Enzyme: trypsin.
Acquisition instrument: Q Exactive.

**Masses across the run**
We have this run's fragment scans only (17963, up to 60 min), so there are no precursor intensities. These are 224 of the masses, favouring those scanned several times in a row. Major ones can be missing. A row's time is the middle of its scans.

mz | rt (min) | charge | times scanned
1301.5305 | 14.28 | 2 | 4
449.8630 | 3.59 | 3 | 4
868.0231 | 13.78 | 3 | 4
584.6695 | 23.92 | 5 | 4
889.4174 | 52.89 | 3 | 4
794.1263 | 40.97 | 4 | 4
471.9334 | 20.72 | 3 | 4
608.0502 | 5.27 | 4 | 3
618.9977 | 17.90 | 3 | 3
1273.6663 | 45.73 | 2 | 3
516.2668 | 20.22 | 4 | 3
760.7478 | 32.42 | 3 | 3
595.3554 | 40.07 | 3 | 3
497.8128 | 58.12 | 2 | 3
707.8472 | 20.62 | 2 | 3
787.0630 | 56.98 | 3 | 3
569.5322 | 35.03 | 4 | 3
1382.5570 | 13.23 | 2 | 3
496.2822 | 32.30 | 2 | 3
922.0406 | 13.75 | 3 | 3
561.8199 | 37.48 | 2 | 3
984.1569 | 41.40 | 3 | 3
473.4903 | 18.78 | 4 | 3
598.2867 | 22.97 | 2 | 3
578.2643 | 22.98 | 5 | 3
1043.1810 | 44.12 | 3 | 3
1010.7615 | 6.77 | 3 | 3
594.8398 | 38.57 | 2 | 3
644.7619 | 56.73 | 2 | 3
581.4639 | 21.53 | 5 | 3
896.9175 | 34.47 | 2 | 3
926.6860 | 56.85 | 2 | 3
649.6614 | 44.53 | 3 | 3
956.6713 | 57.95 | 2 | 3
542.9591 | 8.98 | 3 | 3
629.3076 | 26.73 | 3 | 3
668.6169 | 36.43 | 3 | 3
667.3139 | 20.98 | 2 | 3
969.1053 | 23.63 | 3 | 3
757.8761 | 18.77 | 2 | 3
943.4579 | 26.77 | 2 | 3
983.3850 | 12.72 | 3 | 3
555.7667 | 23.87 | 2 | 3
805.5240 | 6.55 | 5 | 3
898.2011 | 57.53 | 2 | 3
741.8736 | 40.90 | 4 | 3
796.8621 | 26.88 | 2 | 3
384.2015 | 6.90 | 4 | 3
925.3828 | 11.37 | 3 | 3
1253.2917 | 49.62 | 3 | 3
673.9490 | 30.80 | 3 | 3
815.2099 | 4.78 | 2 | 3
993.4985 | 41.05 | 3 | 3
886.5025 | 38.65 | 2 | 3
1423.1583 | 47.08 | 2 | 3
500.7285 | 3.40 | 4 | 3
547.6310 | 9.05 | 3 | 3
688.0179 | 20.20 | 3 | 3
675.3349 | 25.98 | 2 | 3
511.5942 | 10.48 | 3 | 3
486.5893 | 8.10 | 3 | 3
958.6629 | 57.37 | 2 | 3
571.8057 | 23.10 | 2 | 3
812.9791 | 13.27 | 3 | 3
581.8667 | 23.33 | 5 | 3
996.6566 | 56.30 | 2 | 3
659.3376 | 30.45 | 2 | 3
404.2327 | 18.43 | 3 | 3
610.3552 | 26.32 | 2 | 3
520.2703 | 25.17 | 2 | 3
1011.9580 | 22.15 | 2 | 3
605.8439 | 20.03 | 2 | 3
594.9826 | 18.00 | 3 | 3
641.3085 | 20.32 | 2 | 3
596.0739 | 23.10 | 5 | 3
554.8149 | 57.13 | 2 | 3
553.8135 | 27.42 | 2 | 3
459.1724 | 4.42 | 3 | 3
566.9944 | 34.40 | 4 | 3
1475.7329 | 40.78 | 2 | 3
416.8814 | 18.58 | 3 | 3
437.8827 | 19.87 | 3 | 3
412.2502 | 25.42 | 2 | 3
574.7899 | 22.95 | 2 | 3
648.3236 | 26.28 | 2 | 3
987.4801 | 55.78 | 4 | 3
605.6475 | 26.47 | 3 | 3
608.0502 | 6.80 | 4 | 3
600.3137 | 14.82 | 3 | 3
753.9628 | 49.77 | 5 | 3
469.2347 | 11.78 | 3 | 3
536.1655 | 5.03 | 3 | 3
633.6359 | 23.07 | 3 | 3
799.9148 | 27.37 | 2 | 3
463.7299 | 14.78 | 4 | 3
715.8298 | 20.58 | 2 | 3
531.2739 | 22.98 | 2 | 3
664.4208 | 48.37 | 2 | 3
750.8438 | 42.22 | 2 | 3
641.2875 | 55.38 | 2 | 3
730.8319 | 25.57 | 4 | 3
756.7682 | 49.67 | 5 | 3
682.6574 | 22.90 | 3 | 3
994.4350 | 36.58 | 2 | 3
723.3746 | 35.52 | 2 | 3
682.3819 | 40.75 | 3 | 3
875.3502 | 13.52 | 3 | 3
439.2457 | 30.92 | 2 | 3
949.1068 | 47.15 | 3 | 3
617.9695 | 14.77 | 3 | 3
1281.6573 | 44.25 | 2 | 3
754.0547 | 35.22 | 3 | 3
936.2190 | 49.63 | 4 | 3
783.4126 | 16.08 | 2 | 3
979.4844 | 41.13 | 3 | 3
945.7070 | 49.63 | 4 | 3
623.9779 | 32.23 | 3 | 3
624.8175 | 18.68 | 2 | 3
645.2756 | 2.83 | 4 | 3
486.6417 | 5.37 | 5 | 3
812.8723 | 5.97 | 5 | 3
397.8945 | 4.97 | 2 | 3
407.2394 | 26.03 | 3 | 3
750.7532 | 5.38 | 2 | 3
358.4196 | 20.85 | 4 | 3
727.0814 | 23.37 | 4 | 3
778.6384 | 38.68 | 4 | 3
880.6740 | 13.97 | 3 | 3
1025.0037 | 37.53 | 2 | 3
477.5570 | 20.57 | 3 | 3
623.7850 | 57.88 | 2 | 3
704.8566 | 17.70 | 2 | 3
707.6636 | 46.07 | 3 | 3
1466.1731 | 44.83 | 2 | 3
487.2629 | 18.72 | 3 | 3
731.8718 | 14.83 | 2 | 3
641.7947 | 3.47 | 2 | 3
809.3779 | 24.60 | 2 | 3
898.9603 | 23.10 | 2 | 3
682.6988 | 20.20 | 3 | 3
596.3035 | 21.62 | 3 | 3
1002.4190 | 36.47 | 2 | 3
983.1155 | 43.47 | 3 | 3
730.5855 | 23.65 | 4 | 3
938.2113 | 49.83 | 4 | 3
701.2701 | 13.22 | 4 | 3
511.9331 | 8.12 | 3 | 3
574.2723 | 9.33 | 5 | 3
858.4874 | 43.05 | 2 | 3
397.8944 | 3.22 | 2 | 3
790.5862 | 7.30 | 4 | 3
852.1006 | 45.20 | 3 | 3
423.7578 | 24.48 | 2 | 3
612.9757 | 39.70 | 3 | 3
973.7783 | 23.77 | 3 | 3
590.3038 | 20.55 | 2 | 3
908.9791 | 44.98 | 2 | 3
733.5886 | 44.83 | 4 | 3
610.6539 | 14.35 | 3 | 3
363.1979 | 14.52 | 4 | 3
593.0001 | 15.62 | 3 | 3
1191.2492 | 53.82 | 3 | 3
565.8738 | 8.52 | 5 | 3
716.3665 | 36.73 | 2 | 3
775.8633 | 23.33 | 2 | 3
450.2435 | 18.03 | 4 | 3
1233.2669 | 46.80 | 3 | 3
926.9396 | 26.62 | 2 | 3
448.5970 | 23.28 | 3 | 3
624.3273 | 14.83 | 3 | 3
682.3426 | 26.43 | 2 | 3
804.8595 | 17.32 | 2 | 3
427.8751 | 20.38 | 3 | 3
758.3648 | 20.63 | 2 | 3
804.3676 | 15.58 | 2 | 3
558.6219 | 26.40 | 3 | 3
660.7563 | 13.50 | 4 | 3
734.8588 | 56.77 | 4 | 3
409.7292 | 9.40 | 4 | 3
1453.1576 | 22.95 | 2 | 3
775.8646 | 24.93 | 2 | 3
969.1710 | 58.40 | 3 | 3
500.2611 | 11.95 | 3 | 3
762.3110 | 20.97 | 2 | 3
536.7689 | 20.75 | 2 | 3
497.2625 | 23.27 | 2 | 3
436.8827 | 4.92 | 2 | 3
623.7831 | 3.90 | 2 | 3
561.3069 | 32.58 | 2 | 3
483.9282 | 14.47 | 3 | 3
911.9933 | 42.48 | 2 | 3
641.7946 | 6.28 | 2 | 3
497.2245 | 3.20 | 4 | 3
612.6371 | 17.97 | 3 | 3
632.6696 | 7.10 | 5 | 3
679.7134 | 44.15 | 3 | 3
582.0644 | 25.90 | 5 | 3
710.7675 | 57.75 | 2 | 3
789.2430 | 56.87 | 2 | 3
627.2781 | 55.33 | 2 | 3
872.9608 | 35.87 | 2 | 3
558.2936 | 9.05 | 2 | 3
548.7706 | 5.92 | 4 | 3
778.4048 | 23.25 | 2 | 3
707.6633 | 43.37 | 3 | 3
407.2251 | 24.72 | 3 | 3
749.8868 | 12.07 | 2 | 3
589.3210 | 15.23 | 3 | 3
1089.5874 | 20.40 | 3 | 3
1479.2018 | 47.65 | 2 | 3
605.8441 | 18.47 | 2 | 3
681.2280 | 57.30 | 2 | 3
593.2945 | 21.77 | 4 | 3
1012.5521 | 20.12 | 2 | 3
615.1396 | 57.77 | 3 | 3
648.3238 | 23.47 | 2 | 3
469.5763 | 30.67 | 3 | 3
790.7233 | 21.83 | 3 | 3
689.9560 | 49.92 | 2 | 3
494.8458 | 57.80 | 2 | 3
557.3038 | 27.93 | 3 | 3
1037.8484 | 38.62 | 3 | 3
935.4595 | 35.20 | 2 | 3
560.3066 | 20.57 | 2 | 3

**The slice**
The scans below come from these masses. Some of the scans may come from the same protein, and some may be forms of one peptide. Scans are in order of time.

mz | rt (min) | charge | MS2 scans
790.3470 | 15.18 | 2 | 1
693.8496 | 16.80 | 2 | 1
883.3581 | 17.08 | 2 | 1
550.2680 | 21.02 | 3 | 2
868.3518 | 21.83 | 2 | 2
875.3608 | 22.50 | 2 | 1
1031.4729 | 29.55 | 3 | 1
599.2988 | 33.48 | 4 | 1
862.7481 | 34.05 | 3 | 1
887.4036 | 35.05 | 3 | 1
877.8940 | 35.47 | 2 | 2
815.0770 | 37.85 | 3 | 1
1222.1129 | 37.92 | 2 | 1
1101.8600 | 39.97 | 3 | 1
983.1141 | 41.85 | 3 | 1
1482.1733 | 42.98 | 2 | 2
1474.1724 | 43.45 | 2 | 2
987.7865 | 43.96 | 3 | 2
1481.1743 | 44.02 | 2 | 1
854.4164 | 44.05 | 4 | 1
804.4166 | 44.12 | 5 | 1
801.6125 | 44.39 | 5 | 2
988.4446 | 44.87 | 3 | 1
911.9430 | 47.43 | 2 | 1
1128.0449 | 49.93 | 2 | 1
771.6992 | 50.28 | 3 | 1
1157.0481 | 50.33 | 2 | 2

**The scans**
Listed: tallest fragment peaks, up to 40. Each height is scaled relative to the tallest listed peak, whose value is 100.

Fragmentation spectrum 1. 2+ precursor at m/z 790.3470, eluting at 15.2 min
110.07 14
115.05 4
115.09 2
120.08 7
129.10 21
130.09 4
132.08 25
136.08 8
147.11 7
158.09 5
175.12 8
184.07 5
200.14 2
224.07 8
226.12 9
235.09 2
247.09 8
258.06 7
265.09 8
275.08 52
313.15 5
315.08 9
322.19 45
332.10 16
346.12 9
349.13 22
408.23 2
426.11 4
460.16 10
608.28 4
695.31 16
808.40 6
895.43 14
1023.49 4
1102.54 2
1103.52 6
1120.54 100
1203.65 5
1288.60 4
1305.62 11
Putative peptide: NC[Carbamidomethyl]GQPQSLSNGDFR
Reliability: 99%
Alternative assignments: none close
Labelled peaks: immonium F = 120.08, y1-17 = 158.09, y1 = 175.12, internal QP = 226.12, a2 = 247.09, b2-17 = 258.06, b2 = 275.08, internal PQS = 313.15, b3-17 = 315.08, y2 = 322.19, b3 = 332.10, internal C[Carbamidomethyl]GQ = 346.12, b4 = 460.16, y5 = 608.28, y6 = 695.31, y7 = 808.40, y8 = 895.43, y9 = 1023.49, y10-18 = 1102.54, y10-17 = 1103.52, y10 = 1120.54, y12-17 = 1288.60, y12 = 1305.62

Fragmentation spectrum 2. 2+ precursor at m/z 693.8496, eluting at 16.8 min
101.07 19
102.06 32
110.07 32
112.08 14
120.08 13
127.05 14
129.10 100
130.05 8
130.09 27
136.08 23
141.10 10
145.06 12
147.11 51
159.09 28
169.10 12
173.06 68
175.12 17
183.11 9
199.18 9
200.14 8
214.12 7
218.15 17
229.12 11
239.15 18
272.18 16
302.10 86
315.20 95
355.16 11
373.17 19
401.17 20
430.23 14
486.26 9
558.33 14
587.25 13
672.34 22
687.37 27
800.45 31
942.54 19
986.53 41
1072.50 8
Putative peptide: GDEVWIEKDPAK
Reliability: 99%
Alternative assignments: none close
Labelled peaks: immonium E = 102.06, y1-18 = 129.10, y1-17 = 130.09, internal PA-28 = 141.10, a2 = 145.06, y1 = 147.11, immonium W = 159.09, internal PA = 169.10, b2 = 173.06, y2-18 = 200.14, y2 = 218.15, internal EV = 229.12, b3 = 302.10, y3 = 315.20, a4 = 373.17, b4 = 401.17, y4 = 430.23, internal IEKD = 486.26, y5 = 558.33, b5 = 587.25, y6 = 687.37, y7 = 800.45, y8 = 986.53, b9 = 1072.50

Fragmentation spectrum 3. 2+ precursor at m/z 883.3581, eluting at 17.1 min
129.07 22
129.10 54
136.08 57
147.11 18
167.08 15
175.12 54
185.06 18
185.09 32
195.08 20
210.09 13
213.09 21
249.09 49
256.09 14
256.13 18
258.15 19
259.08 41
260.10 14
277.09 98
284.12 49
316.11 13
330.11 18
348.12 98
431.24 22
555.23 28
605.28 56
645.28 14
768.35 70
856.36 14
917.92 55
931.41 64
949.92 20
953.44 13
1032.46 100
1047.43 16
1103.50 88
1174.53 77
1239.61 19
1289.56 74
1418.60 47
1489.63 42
Putative peptide: M[Oxidation]EAEDAATYYC[Propionamide]QQR
Reliability: 90%
Alternative assignments: none close
Labelled peaks: immonium Y = 136.08, y1 = 175.12, b2-64 = 213.09, a2 = 249.09, b2-18 = 259.08, b2 = 277.09, b3-64 = 284.12, internal AED = 316.11, b3-18 = 330.11, b3 = 348.12, y3 = 431.24, y4 = 605.28, y10^2 = 645.28, y5 = 768.35, y6 = 931.41, y7 = 1032.46, y8 = 1103.50, y9 = 1174.53, y10 = 1289.56, y11 = 1418.60, y12 = 1489.63

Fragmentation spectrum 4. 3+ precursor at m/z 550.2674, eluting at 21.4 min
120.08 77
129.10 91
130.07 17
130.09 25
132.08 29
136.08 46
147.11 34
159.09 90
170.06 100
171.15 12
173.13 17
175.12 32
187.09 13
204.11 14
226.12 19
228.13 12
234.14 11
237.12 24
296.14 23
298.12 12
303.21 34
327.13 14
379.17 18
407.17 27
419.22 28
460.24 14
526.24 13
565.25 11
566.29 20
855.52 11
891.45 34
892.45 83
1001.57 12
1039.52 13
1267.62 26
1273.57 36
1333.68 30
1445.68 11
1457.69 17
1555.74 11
Putative peptide: WQGTHFPQTFGGGTK
Reliability: 90%
Alternative assignments: none close
Labelled peaks: immonium F = 120.08, y1-18 = 129.10, y1-17 = 130.09, y1 = 147.11, immonium W = 159.09, internal GTH = 296.14, b2-17 = 298.12, b6^2 = 379.17, y5 = 419.22, y6 = 566.29, y9 = 892.45, y10 = 1039.52, y14-17 = 1445.68

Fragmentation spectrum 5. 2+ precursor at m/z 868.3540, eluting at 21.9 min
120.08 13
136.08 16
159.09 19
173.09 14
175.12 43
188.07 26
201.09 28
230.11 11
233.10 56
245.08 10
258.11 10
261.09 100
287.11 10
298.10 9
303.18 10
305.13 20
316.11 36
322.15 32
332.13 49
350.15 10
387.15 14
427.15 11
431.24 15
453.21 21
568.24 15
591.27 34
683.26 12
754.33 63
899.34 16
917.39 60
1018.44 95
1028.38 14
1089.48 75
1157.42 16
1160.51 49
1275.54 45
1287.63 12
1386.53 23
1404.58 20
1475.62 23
Putative peptide: MEAEDAATYYC[Carbamidomethyl]QQR
Reliability: 99%
Alternative assignments: none close
Labelled peaks: immonium Y = 136.08, internal AT = 173.09, y1 = 175.12, internal EA = 201.09, a2 = 233.10, internal ED = 245.08, internal DAA = 258.11, b2 = 261.09, internal AED-18 = 298.10, y2 = 303.18, internal AED = 316.11, b3 = 332.13, internal AEDA = 387.15, y3 = 431.24, y4 = 591.27, y5 = 754.33, y6 = 917.39, y7 = 1018.44, y8 = 1089.48, y9 = 1160.51, y10 = 1275.54, y11 = 1404.58, y12 = 1475.62

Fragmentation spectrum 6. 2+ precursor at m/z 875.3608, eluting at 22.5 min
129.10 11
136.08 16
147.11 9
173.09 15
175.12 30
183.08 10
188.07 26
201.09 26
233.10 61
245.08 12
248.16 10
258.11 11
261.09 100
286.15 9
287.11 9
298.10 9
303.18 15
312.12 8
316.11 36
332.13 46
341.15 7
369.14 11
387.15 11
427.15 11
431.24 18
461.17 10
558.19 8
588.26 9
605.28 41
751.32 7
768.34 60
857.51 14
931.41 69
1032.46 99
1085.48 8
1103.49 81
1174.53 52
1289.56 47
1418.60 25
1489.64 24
Against scan 5, the neutral mass is about 14.01 Da heavier. Shared peaks include that scan's b2, b3, y1, y2 and y3. Moved by the same mass: that scan's y4 to 605.28, y5 to 768.34, y6 to 931.41, y7 to 1032.46, y8 to 1103.49.
Putative peptide: MEAEDAATYYC[Propionamide]QQR
Reliability: 90%
Alternative assignments: none close
Labelled peaks: immonium Y = 136.08, internal AT = 173.09, y1 = 175.12, internal EA-18 = 183.08, internal EA = 201.09, a2 = 233.10, internal ED = 245.08, internal DAA = 258.11, b2 = 261.09, y2-17 = 286.15, internal AED-18 = 298.10, y2 = 303.18, internal AED = 316.11, b3 = 332.13, internal AEDA = 387.15, y3 = 431.24, b4 = 461.17, b5-18 = 558.19, y4-17 = 588.26, y4 = 605.28, y5-17 = 751.32, y5 = 768.34, y6 = 931.41, y7 = 1032.46, y8-18 = 1085.48, y8 = 1103.49, y9 = 1174.53, y10 = 1289.56, y11 = 1418.60, y12 = 1489.64

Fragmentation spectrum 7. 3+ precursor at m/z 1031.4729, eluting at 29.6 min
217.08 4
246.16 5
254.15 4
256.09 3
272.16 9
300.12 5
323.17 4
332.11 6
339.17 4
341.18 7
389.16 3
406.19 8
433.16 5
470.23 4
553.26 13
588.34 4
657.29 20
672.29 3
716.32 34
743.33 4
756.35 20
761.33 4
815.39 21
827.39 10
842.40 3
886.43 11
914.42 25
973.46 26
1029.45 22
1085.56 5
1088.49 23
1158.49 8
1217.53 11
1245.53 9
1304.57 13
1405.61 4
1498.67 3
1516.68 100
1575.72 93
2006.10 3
Putative peptide: TADKSSSTAYM[Oxidation]QLSSLTSEDSAVYFC[Carbamidomethyl]AR
Reliability: 90%
Alternative assignments: none close
Labelled peaks: y2 = 246.16, internal SED = 332.11, y3-17 = 389.16, y3 = 406.19, internal TSED = 433.16, y4 = 553.26, y5 = 716.32, b8-17 = 761.33, y6 = 815.39, y7 = 886.43, y8 = 973.46, y9 = 1088.49, y10 = 1217.53, y11 = 1304.57, y12 = 1405.61

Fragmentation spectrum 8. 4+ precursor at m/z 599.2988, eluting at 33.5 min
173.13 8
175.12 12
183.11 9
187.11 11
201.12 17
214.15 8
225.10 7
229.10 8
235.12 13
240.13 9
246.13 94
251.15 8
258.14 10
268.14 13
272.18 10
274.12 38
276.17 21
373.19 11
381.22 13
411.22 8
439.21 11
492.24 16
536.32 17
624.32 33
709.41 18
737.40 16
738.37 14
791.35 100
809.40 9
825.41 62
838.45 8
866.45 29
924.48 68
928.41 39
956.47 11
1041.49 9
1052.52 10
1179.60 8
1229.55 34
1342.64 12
Putative peptide: QRPGQGLEWIGMIHPSDSETR
Reliability: 99%
Alternative assignments: none close
Labelled peaks: y1 = 175.12, internal HP = 235.12, internal IH = 251.15, b2-17 = 268.14, y2 = 276.17, internal GMIH = 439.21, y4 = 492.24, b6 = 624.32, a7 = 709.41, b7 = 737.40, y7 = 791.35, a8 = 838.45, b8 = 866.45, y8 = 928.41, y9 = 1041.49, b9 = 1052.52, y11 = 1229.55, y12 = 1342.64

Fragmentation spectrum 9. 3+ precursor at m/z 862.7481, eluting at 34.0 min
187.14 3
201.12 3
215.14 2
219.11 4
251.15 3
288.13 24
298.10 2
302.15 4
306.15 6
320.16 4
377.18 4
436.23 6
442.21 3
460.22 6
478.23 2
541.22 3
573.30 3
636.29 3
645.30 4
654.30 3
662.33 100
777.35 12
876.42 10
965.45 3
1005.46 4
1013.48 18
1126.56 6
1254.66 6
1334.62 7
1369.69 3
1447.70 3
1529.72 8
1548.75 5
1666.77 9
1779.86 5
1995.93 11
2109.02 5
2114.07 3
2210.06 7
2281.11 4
Putative peptide: none found

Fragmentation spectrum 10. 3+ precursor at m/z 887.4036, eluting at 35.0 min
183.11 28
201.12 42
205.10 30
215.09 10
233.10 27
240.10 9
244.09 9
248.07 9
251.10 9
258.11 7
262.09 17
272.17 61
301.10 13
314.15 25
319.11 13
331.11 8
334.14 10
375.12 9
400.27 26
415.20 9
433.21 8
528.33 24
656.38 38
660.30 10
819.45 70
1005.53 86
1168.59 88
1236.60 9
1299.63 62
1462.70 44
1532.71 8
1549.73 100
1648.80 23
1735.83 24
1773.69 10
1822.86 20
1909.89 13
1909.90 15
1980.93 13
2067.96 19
Putative peptide: VTMTC[Carbamidomethyl]SASSSVSYMYWYQQKPR
Reliability: 99%
Alternative assignments: none close
Labelled peaks: b2-18 = 183.11, b2 = 201.12, internal TM-28 = 205.10, internal TM-18 = 215.09, internal TM = 233.10, internal C[Carbamidomethyl]S = 248.07, internal SY = 251.10, internal TC[Carbamidomethyl] = 262.09, y2 = 272.17, internal C[Carbamidomethyl]SA-18 = 301.10, b3-18 = 314.15, internal C[Carbamidomethyl]SA = 319.11, internal TMT = 334.14, y3 = 400.27, b4-18 = 415.20, b4 = 433.21, y4 = 528.33, y5 = 656.38, y6 = 819.45, y7 = 1005.53, y8 = 1168.59, y9 = 1299.63, y10 = 1462.70, y11-17 = 1532.71, y11 = 1549.73, y12 = 1648.80, y13 = 1735.83, y14 = 1822.86, y15 = 1909.89, y16 = 1980.93, y17 = 2067.96

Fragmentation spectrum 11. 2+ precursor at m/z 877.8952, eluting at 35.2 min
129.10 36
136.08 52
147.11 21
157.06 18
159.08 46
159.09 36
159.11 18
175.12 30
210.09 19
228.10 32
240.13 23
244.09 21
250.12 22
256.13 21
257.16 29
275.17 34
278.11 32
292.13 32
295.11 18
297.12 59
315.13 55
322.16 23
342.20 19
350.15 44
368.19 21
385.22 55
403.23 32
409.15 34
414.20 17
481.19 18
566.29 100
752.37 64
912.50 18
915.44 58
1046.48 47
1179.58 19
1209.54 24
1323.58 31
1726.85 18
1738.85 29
Putative peptide: ASSSVNYMYWYQQK
Reliability: 99%
Alternative assignments: none close
Labelled peaks: y1-18 = 129.10, immonium Y = 136.08, y1 = 147.11, b2 = 159.08, immonium W = 159.09, b3-18 = 228.10, internal NY-28 = 250.12, y2-18 = 257.16, y2 = 275.17, internal NY = 278.11, internal YQ = 292.13, internal YM = 295.11, b4-18 = 315.13, internal YW-28 = 322.16, internal YW = 350.15, y3-18 = 385.22, y3 = 403.23, internal NYM = 409.15, b5-18 = 414.20, internal MYW = 481.19, y4 = 566.29, y5 = 752.37, y6 = 915.44, y7 = 1046.48, y8 = 1209.54, y9 = 1323.58

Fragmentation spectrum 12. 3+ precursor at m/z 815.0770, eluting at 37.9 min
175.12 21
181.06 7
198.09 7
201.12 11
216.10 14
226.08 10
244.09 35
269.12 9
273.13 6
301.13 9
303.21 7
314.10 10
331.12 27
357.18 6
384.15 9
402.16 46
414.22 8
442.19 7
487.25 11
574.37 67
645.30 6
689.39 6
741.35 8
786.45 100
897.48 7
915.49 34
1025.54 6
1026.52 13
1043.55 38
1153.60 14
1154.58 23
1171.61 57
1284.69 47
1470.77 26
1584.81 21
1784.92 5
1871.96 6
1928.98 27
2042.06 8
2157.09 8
Putative peptide: ASQDIGSSLNWLQQEPDGTIKR
Reliability: 99%
Alternative assignments: none close
Labelled peaks: y1 = 175.12, internal SQ-18 = 198.09, internal SL = 201.12, internal SQ = 216.10, internal QD = 244.09, b3-18 = 269.12, internal NW-28 = 273.13, internal NW = 301.13, y2 = 303.21, internal SQD = 331.12, internal QDI = 357.18, b4-18 = 384.15, b4 = 402.16, internal LNW = 414.22, y5 = 574.37, y6 = 689.39, y7 = 786.45, y8-18 = 897.48, y8 = 915.49, y9-18 = 1025.54, y9-17 = 1026.52, y9 = 1043.55, y10-18 = 1153.60, y10-17 = 1154.58, y10 = 1171.61, y11 = 1284.69, y12 = 1470.77, y13 = 1584.81, y15 = 1784.92, y16 = 1871.96, y17 = 1928.98, y18 = 2042.06, y19 = 2157.09

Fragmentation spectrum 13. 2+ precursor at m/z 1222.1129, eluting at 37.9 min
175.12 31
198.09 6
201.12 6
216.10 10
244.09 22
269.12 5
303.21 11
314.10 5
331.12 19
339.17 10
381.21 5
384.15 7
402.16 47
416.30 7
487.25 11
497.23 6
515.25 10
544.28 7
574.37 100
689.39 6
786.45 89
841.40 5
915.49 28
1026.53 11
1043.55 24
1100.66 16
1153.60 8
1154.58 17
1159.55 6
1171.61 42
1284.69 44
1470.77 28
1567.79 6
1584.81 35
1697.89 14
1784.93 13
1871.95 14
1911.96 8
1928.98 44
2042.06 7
The same neutral mass as scan 12, at another charge and at about the same time. Recurring here: that scan's y10, y11, y12, y13, y15, y16, y17 and y18.
Putative peptide: ASQDIGSSLNWLQQEPDGTIKR
Reliability: 99%
Alternative assignments: none close
Labelled peaks: y1 = 175.12, internal SQ-18 = 198.09, internal SL = 201.12, internal SQ = 216.10, internal QD = 244.09, b3-18 = 269.12, y2 = 303.21, internal SQD = 331.12, b4-18 = 384.15, b4 = 402.16, y3 = 416.30, a5 = 487.25, b5-18 = 497.23, b5 = 515.25, y5 = 574.37, y6 = 689.39, y7 = 786.45, b9-18 = 841.40, y8 = 915.49, y9-17 = 1026.53, y9 = 1043.55, y10-18 = 1153.60, y10-17 = 1154.58, b11 = 1159.55, y10 = 1171.61, y11 = 1284.69, y12 = 1470.77, y13-17 = 1567.79, y13 = 1584.81, y14 = 1697.89, y15 = 1784.93, y16 = 1871.95, y17-17 = 1911.96, y17 = 1928.98, y18 = 2042.06

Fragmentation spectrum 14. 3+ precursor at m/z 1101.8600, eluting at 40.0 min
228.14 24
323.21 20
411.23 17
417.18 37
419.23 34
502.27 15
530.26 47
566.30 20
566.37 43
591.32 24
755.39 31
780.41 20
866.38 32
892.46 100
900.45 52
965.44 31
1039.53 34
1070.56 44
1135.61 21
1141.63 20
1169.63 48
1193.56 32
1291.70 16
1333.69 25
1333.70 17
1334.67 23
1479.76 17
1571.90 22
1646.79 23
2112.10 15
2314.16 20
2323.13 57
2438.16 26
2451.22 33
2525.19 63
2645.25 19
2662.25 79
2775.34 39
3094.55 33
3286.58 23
Relative to scan 4, this peptide measures about 1654.78 Da heavier. The peaks in common include that scan's y5, y6, y9 and y10.
Putative peptide: ISRVEAEDLGVYYC[Carbamidomethyl]WQGTHFPQTFGGGTK
Reliability: 90%
Alternative assignments: none close
Labelled peaks: y5 = 419.23, y6 = 566.30, y9 = 892.46, b8 = 900.45, y10 = 1039.53, b10 = 1070.56, a11 = 1141.63, b11 = 1169.63, y21-18^2 = 1193.56, y13 = 1334.67

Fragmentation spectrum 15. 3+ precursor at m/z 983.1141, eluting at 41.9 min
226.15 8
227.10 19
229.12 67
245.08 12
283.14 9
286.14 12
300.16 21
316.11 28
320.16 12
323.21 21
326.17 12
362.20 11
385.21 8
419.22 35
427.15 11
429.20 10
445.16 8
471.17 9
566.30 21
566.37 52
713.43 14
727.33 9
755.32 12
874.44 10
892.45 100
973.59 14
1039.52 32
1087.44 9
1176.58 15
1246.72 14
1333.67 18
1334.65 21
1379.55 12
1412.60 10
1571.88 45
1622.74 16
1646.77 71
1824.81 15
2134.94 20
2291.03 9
Relative to scan 14, the neutral mass is about 356.24 Da lighter. Shared peaks include scan 14's y5, y6, y9, y10 and y13.
Putative peptide: VEAEDLGVYYC[Carbamidomethyl]WQGTHFPQTFGGGTK
Reliability: 90%
Alternative assignments: none close
Labelled peaks: b2 = 229.12, internal ED = 245.08, internal DLG = 286.14, b3 = 300.16, internal AED = 316.11, internal GVY = 320.16, y4 = 362.20, internal DLGV = 385.21, y5 = 419.22, b4 = 429.20, internal EAED = 445.16, y6 = 566.30, y9-18 = 874.44, y9 = 892.45, y10 = 1039.52, y11 = 1176.58, y13 = 1334.65, y18 = 2134.94, y20 = 2291.03

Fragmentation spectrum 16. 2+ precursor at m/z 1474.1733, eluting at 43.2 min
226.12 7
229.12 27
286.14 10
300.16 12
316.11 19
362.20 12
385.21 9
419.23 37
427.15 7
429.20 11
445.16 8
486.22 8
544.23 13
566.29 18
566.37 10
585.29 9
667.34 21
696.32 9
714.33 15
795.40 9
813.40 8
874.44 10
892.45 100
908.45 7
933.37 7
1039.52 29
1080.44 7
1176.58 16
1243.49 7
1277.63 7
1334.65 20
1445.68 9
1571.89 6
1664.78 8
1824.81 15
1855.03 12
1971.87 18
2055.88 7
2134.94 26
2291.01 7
Same neutral mass as scan 15, at another charge. The peaks in common include scan 15's y4, y5, y6, y9, y10, y11, y13 and y18.
Putative peptide: VEAEDLGVYYC[Carbamidomethyl]WQGTHFPQTFGGGTK
Reliability: 99%
Alternative assignments: none close
Labelled peaks: internal PQ = 226.12, b2 = 229.12, internal DLG = 286.14, b3 = 300.16, internal AED = 316.11, y4 = 362.20, internal DLGV = 385.21, y5 = 419.23, b4 = 429.20, internal EAED = 445.16, b5 = 544.23, y6 = 566.29, y7 = 667.34, b7-18 = 696.32, b7 = 714.33, y8 = 795.40, b8 = 813.40, y9-18 = 874.44, y9 = 892.45, y10 = 1039.52, y11 = 1176.58, y12 = 1277.63, y13 = 1334.65, y14-17 = 1445.68, y17 = 1971.87, b17 = 2055.88, y18 = 2134.94

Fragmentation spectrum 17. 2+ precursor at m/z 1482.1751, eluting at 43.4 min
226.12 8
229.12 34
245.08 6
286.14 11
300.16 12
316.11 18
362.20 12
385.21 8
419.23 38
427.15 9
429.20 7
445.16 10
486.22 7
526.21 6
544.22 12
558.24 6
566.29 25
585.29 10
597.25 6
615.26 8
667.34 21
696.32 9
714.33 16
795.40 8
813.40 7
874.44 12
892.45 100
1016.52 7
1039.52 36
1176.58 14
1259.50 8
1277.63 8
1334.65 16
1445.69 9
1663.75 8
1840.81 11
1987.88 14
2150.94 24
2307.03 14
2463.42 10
Against scan 16, the neutral mass is about 16.00 Da heavier. Shared peaks include that scan's y6, y7, y8, y9, y10, y11, y12 and y13. Moved by the same mass: that scan's y17 to 1987.88, y18 to 2150.94.
Putative peptide: VEAEDLGVYYC[Carbamidomethyl]W[Oxidation]QGTHFPQTFGGGTK
Reliability: 75%
Alternative assignments: none close
Labelled peaks: internal PQ = 226.12, b2 = 229.12, internal ED = 245.08, internal DLG = 286.14, b3 = 300.16, internal AED = 316.11, y4 = 362.20, internal DLGV = 385.21, y5 = 419.23, b4 = 429.20, internal EAED = 445.16, b5-18 = 526.21, b5 = 544.22, y6 = 566.29, y7 = 667.34, b7-18 = 696.32, b7 = 714.33, y8 = 795.40, b8 = 813.40, y9-18 = 874.44, y9 = 892.45, y10 = 1039.52, y11 = 1176.58, y12 = 1277.63, y13 = 1334.65, y14-17 = 1445.69, y17 = 1987.88, y18 = 2150.94, y20 = 2307.03

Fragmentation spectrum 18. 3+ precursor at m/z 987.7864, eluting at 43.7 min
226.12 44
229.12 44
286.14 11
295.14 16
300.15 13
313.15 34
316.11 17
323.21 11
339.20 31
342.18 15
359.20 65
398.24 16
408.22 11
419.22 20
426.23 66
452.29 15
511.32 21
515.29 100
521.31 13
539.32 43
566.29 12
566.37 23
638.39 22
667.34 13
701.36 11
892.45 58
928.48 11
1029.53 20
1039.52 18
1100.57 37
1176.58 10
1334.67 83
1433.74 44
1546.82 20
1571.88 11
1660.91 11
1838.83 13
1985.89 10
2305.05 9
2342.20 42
Putative peptide: VEAEDLGVYYC[Propionamide]WQGTHFPQTFGGGTK
Reliability: 35%
Alternative assignments: none close
Labelled peaks: b2 = 229.12, internal DLG = 286.14, b3 = 300.15, internal AED = 316.11, y5 = 419.22, y6 = 566.29, y7 = 667.34, y9 = 892.45, y10 = 1039.52, y11 = 1176.58, y17 = 1985.89, y20 = 2305.05

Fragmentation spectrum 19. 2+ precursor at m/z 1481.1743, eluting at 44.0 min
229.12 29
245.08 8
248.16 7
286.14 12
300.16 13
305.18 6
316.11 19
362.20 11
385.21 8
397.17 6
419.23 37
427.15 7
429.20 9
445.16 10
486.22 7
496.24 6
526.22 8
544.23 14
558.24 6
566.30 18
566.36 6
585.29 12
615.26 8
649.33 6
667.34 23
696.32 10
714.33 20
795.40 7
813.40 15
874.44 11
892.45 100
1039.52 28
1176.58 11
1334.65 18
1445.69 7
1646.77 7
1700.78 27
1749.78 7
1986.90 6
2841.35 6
Putative peptide: unidentified

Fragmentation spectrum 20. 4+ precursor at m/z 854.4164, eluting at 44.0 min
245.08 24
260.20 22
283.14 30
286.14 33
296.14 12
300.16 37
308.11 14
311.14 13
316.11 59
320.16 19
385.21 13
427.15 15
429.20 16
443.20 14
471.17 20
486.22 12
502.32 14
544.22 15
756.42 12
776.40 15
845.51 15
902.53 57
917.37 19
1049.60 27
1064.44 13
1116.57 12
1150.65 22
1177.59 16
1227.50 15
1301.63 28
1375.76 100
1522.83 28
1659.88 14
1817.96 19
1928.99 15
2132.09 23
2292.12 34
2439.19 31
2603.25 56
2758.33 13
Putative peptide: VEAEDLGVYYC[Carbamidomethyl]FQGSHFPYTFGGGTKLEIK picked at isotope +2
Reliability: 90%
Alternative assignments: none close
Labelled peaks: y2 = 260.20, internal DLG = 286.14, b3 = 300.16, internal AED = 316.11, internal GVY = 320.16, internal DLGV = 385.21, b4 = 429.20, internal YC[Carbamidomethyl]F = 471.17, y4 = 502.32, b5 = 544.22, y8 = 845.51, y9 = 902.53, y10 = 1049.60, y11 = 1150.65

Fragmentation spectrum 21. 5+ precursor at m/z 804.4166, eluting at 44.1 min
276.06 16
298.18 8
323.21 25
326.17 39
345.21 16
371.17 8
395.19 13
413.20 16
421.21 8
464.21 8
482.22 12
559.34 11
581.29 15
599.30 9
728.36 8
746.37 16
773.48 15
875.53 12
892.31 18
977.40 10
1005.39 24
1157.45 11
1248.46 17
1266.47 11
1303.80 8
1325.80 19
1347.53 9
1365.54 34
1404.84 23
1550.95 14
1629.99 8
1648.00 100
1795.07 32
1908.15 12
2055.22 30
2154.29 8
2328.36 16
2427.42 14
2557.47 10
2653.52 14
Putative peptide: DC[Carbamidomethyl]GC[Propionamide]KPC[Carbamidomethyl]IC[Carbamidomethyl]TVPEVSSVFIFPPKPKDVLTITLTPK
Reliability: 70%
Alternative assignments: none close
Labelled peaks: b2 = 276.06, internal TVP = 298.18, internal PPK = 323.21, internal VPE = 326.17, y3 = 345.21, internal PC[Carbamidomethyl]I = 371.17, internal PEVS = 413.20, internal SSVF = 421.21, y5 = 559.34, internal PEVSSV = 599.30, y7 = 773.48, b7 = 892.31, a8 = 977.40, b8 = 1005.39, b10-18 = 1248.46, b10 = 1266.47, y12 = 1325.80, b11-18 = 1347.53, b11 = 1365.54, y14 = 1550.95, y15-18 = 1629.99, y15 = 1648.00, y16 = 1795.07, y17 = 1908.15, y18 = 2055.22, y19 = 2154.29, y21 = 2328.36, y22 = 2427.42, y24 = 2653.52

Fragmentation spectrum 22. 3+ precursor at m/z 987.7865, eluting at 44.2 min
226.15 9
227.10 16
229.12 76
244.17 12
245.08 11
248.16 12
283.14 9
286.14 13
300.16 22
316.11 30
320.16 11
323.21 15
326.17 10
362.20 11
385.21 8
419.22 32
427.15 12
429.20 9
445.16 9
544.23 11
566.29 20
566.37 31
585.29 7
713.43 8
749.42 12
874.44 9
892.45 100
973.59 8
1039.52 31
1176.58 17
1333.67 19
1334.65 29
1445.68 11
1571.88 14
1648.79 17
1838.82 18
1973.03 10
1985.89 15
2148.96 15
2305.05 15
Against scan 16, the neutral mass is about 14.01 Da heavier. The peaks in common include that scan's b5, y4, y5, y6, y9, y10, y11 and y13. Shifted by that mass: scan 16's y17 to 1985.89, y18 to 2148.96.
Putative peptide: VEAEDLGVYYC[Propionamide]WQGTHFPQTFGGGTK
Reliability: 75%
Alternative assignments: none close
Labelled peaks: b2 = 229.12, internal ED = 245.08, y2 = 248.16, internal DLG = 286.14, b3 = 300.16, internal AED = 316.11, internal GVY = 320.16, y4 = 362.20, internal DLGV = 385.21, y5 = 419.22, b4 = 429.20, internal EAED = 445.16, b5 = 544.23, y6 = 566.29, y9-18 = 874.44, y9 = 892.45, y10 = 1039.52, y11 = 1176.58, y13 = 1334.65, y14-17 = 1445.68, y15 = 1648.79, y17 = 1985.89, y18 = 2148.96, y20 = 2305.05

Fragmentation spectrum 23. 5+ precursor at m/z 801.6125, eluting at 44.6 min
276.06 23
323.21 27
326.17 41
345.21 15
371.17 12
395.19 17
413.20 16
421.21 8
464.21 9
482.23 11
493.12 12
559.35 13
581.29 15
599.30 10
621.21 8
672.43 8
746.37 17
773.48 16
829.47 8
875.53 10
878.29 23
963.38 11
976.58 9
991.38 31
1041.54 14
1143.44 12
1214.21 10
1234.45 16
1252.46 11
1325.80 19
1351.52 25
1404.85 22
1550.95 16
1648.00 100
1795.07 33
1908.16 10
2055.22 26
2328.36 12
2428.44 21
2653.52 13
Putative peptide: DC[Carbamidomethyl]GC[Carbamidomethyl]KPC[Carbamidomethyl]IC[Carbamidomethyl]TVPEVSSVFIFPPKPKDVLTITLTPK
Reliability: 99%
Alternative assignments: none close
Labelled peaks: b2 = 276.06, internal PPK = 323.21, internal VPE = 326.17, y3 = 345.21, internal PC[Carbamidomethyl]I = 371.17, internal PEVS = 413.20, internal SSVF = 421.21, b4 = 493.12, y5 = 559.35, internal PEVSSV = 599.30, b5 = 621.21, y6 = 672.43, y7 = 773.48, b7 = 878.29, a8 = 963.38, b8 = 991.38, y22^2 = 1214.21, b10-18 = 1234.45, b10 = 1252.46, y12 = 1325.80, b11 = 1351.52, y14 = 1550.95, y15 = 1648.00, y16 = 1795.07, y17 = 1908.16, y18 = 2055.22, y21 = 2328.36, y24 = 2653.52

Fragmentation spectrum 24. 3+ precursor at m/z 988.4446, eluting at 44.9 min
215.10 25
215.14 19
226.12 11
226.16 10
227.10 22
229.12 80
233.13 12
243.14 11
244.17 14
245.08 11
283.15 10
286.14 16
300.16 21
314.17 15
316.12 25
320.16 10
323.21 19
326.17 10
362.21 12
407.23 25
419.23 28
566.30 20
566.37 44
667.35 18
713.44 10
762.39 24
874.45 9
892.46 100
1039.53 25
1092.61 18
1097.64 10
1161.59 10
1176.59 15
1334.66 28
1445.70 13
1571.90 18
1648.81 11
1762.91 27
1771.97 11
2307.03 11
Putative peptide: no confident match

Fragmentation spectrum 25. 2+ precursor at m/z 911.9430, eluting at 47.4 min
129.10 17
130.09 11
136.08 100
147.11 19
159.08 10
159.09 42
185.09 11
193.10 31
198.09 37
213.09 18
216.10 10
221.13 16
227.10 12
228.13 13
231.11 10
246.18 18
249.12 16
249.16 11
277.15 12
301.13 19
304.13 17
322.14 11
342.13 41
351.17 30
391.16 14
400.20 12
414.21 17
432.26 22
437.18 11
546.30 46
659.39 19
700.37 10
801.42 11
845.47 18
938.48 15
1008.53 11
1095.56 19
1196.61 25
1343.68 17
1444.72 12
Putative peptide: ASGYTFTSYWINWVK
Reliability: 99%
Alternative assignments: none close
Labelled peaks: y1-18 = 129.10, y1-17 = 130.09, immonium Y = 136.08, y1 = 147.11, b2 = 159.08, immonium W = 159.09, b3-18 = 198.09, b3 = 216.10, internal TF-28 = 221.13, internal IN = 228.13, internal TF-18 = 231.11, y2 = 246.18, internal TF = 249.12, internal NW = 301.13, internal GYT-18 = 304.13, internal GYT = 322.14, internal NWV = 400.20, internal WIN = 414.21, y3 = 432.26, internal SYW = 437.18, y4 = 546.30, y5 = 659.39, y6 = 845.47, y7 = 1008.53, y8 = 1095.56, y9 = 1196.61, y10 = 1343.68, y11 = 1444.72

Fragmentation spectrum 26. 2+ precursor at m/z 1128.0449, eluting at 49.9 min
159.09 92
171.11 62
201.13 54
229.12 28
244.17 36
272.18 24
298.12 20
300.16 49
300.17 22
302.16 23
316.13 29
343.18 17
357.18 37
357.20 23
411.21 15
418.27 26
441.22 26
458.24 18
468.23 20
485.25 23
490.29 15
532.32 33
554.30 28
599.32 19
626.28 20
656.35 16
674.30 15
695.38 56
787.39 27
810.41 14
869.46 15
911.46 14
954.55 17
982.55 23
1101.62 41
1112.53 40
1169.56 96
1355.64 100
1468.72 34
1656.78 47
Putative peptide: GLEWLGMIWGGGSTDYNSALK
Reliability: 99%
Alternative assignments: none close
Labelled peaks: immonium W = 159.09, b2 = 171.11, internal WL-28 = 272.18, internal EW-18 = 298.12, b3 = 300.16, internal WL = 300.17, internal LGM = 302.16, internal EW = 316.13, internal WLG = 357.20, y4 = 418.27, b4-18 = 468.23, y5 = 532.32, b5 = 599.32, b6 = 656.35, y6 = 695.38, b7 = 787.39, y7 = 810.41, y8 = 911.46, y11 = 1112.53, y12 = 1169.56, y13 = 1355.64, y14 = 1468.72, y16 = 1656.78

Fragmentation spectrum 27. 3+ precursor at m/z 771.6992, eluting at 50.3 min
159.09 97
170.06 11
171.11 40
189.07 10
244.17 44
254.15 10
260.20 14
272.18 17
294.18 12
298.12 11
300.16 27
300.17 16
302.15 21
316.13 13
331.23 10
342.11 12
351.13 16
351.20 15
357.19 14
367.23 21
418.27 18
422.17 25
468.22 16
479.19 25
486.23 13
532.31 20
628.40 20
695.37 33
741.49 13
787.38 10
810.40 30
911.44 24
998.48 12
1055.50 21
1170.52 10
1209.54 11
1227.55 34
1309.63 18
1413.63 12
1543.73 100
Putative peptide: GLEWLGMIWGDGSTDYNSALK
Reliability: 99%
Alternative assignments: none close
Labelled peaks: immonium W = 159.09, b2 = 171.11, internal GM = 189.07, y2 = 260.20, internal WL-28 = 272.18, internal EW-18 = 298.12, b3 = 300.16, internal WL = 300.17, internal LGM = 302.15, internal EW = 316.13, y3 = 331.23, internal WLG = 357.19, y4 = 418.27, b4-18 = 468.22, b4 = 486.23, y5 = 532.31, y6 = 695.37, b7 = 787.38, y7 = 810.40, y8 = 911.44, y9 = 998.48, y10 = 1055.50, y11 = 1170.52, y12-18 = 1209.54, y12 = 1227.55, y13 = 1413.63

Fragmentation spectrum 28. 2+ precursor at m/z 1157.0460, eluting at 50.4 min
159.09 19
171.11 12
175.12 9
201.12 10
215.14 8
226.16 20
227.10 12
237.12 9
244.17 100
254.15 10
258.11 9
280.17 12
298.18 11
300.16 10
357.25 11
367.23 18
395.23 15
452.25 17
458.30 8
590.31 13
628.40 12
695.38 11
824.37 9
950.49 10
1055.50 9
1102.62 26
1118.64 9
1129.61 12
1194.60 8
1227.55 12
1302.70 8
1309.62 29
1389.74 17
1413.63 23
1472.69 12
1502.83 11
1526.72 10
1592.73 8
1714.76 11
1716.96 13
Same neutral mass as scan 27, in a different charge state and at about the same time. Recurring here: scan 27's b2, b3, y6, y10, y12 and y13.
Putative peptide: GLEWLGMIWGDGSTDYNSALK
Reliability: 90%
Alternative assignments: none close
Labelled peaks: immonium W = 159.09, b2 = 171.11, b3 = 300.16, y6 = 695.38, y10 = 1055.50, y12 = 1227.55, y13 = 1413.63, y14 = 1526.72

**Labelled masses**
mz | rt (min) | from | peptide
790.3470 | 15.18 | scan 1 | NC[Carbamidomethyl]GQPQSLSNGDFR
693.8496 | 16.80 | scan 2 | GDEVWIEKDPAK
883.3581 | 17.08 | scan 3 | M[Oxidation]EAEDAATYYC[Propionamide]QQR
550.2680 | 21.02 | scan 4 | WQGTHFPQTFGGGTK
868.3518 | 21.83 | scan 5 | MEAEDAATYYC[Carbamidomethyl]QQR
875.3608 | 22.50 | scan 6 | MEAEDAATYYC[Propionamide]QQR
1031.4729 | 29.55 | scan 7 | TADKSSSTAYM[Oxidation]QLSSLTSEDSAVYFC[Carbamidomethyl]AR
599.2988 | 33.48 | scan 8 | QRPGQGLEWIGMIHPSDSETR
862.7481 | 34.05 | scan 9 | unassigned
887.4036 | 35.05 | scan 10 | VTMTC[Carbamidomethyl]SASSSVSYMYWYQQKPR
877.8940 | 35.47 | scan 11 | ASSSVNYMYWYQQK
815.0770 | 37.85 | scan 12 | ASQDIGSSLNWLQQEPDGTIKR
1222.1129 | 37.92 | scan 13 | ASQDIGSSLNWLQQEPDGTIKR
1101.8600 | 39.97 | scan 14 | ISRVEAEDLGVYYC[Carbamidomethyl]WQGTHFPQTFGGGTK
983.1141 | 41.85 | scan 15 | VEAEDLGVYYC[Carbamidomethyl]WQGTHFPQTFGGGTK
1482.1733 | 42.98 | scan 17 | VEAEDLGVYYC[Carbamidomethyl]W[Oxidation]QGTHFPQTFGGGTK (uncertain)
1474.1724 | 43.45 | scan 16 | VEAEDLGVYYC[Carbamidomethyl]WQGTHFPQTFGGGTK
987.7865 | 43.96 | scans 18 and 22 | VEAEDLGVYYC[Propionamide]WQGTHFPQTFGGGTK (uncertain)
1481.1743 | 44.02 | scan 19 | unassigned
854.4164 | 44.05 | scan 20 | VEAEDLGVYYC[Carbamidomethyl]FQGSHFPYTFGGGTKLEIK picked at isotope +2
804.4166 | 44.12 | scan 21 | DC[Carbamidomethyl]GC[Propionamide]KPC[Carbamidomethyl]IC[Carbamidomethyl]TVPEVSSVFIFPPKPKDVLTITLTPK (uncertain)
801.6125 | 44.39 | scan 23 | DC[Carbamidomethyl]GC[Carbamidomethyl]KPC[Carbamidomethyl]IC[Carbamidomethyl]TVPEVSSVFIFPPKPKDVLTITLTPK
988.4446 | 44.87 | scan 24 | unassigned
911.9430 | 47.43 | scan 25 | ASGYTFTSYWINWVK
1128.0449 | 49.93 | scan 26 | GLEWLGMIWGGGSTDYNSALK
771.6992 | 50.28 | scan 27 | GLEWLGMIWGDGSTDYNSALK
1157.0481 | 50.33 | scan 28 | GLEWLGMIWGDGSTDYNSALK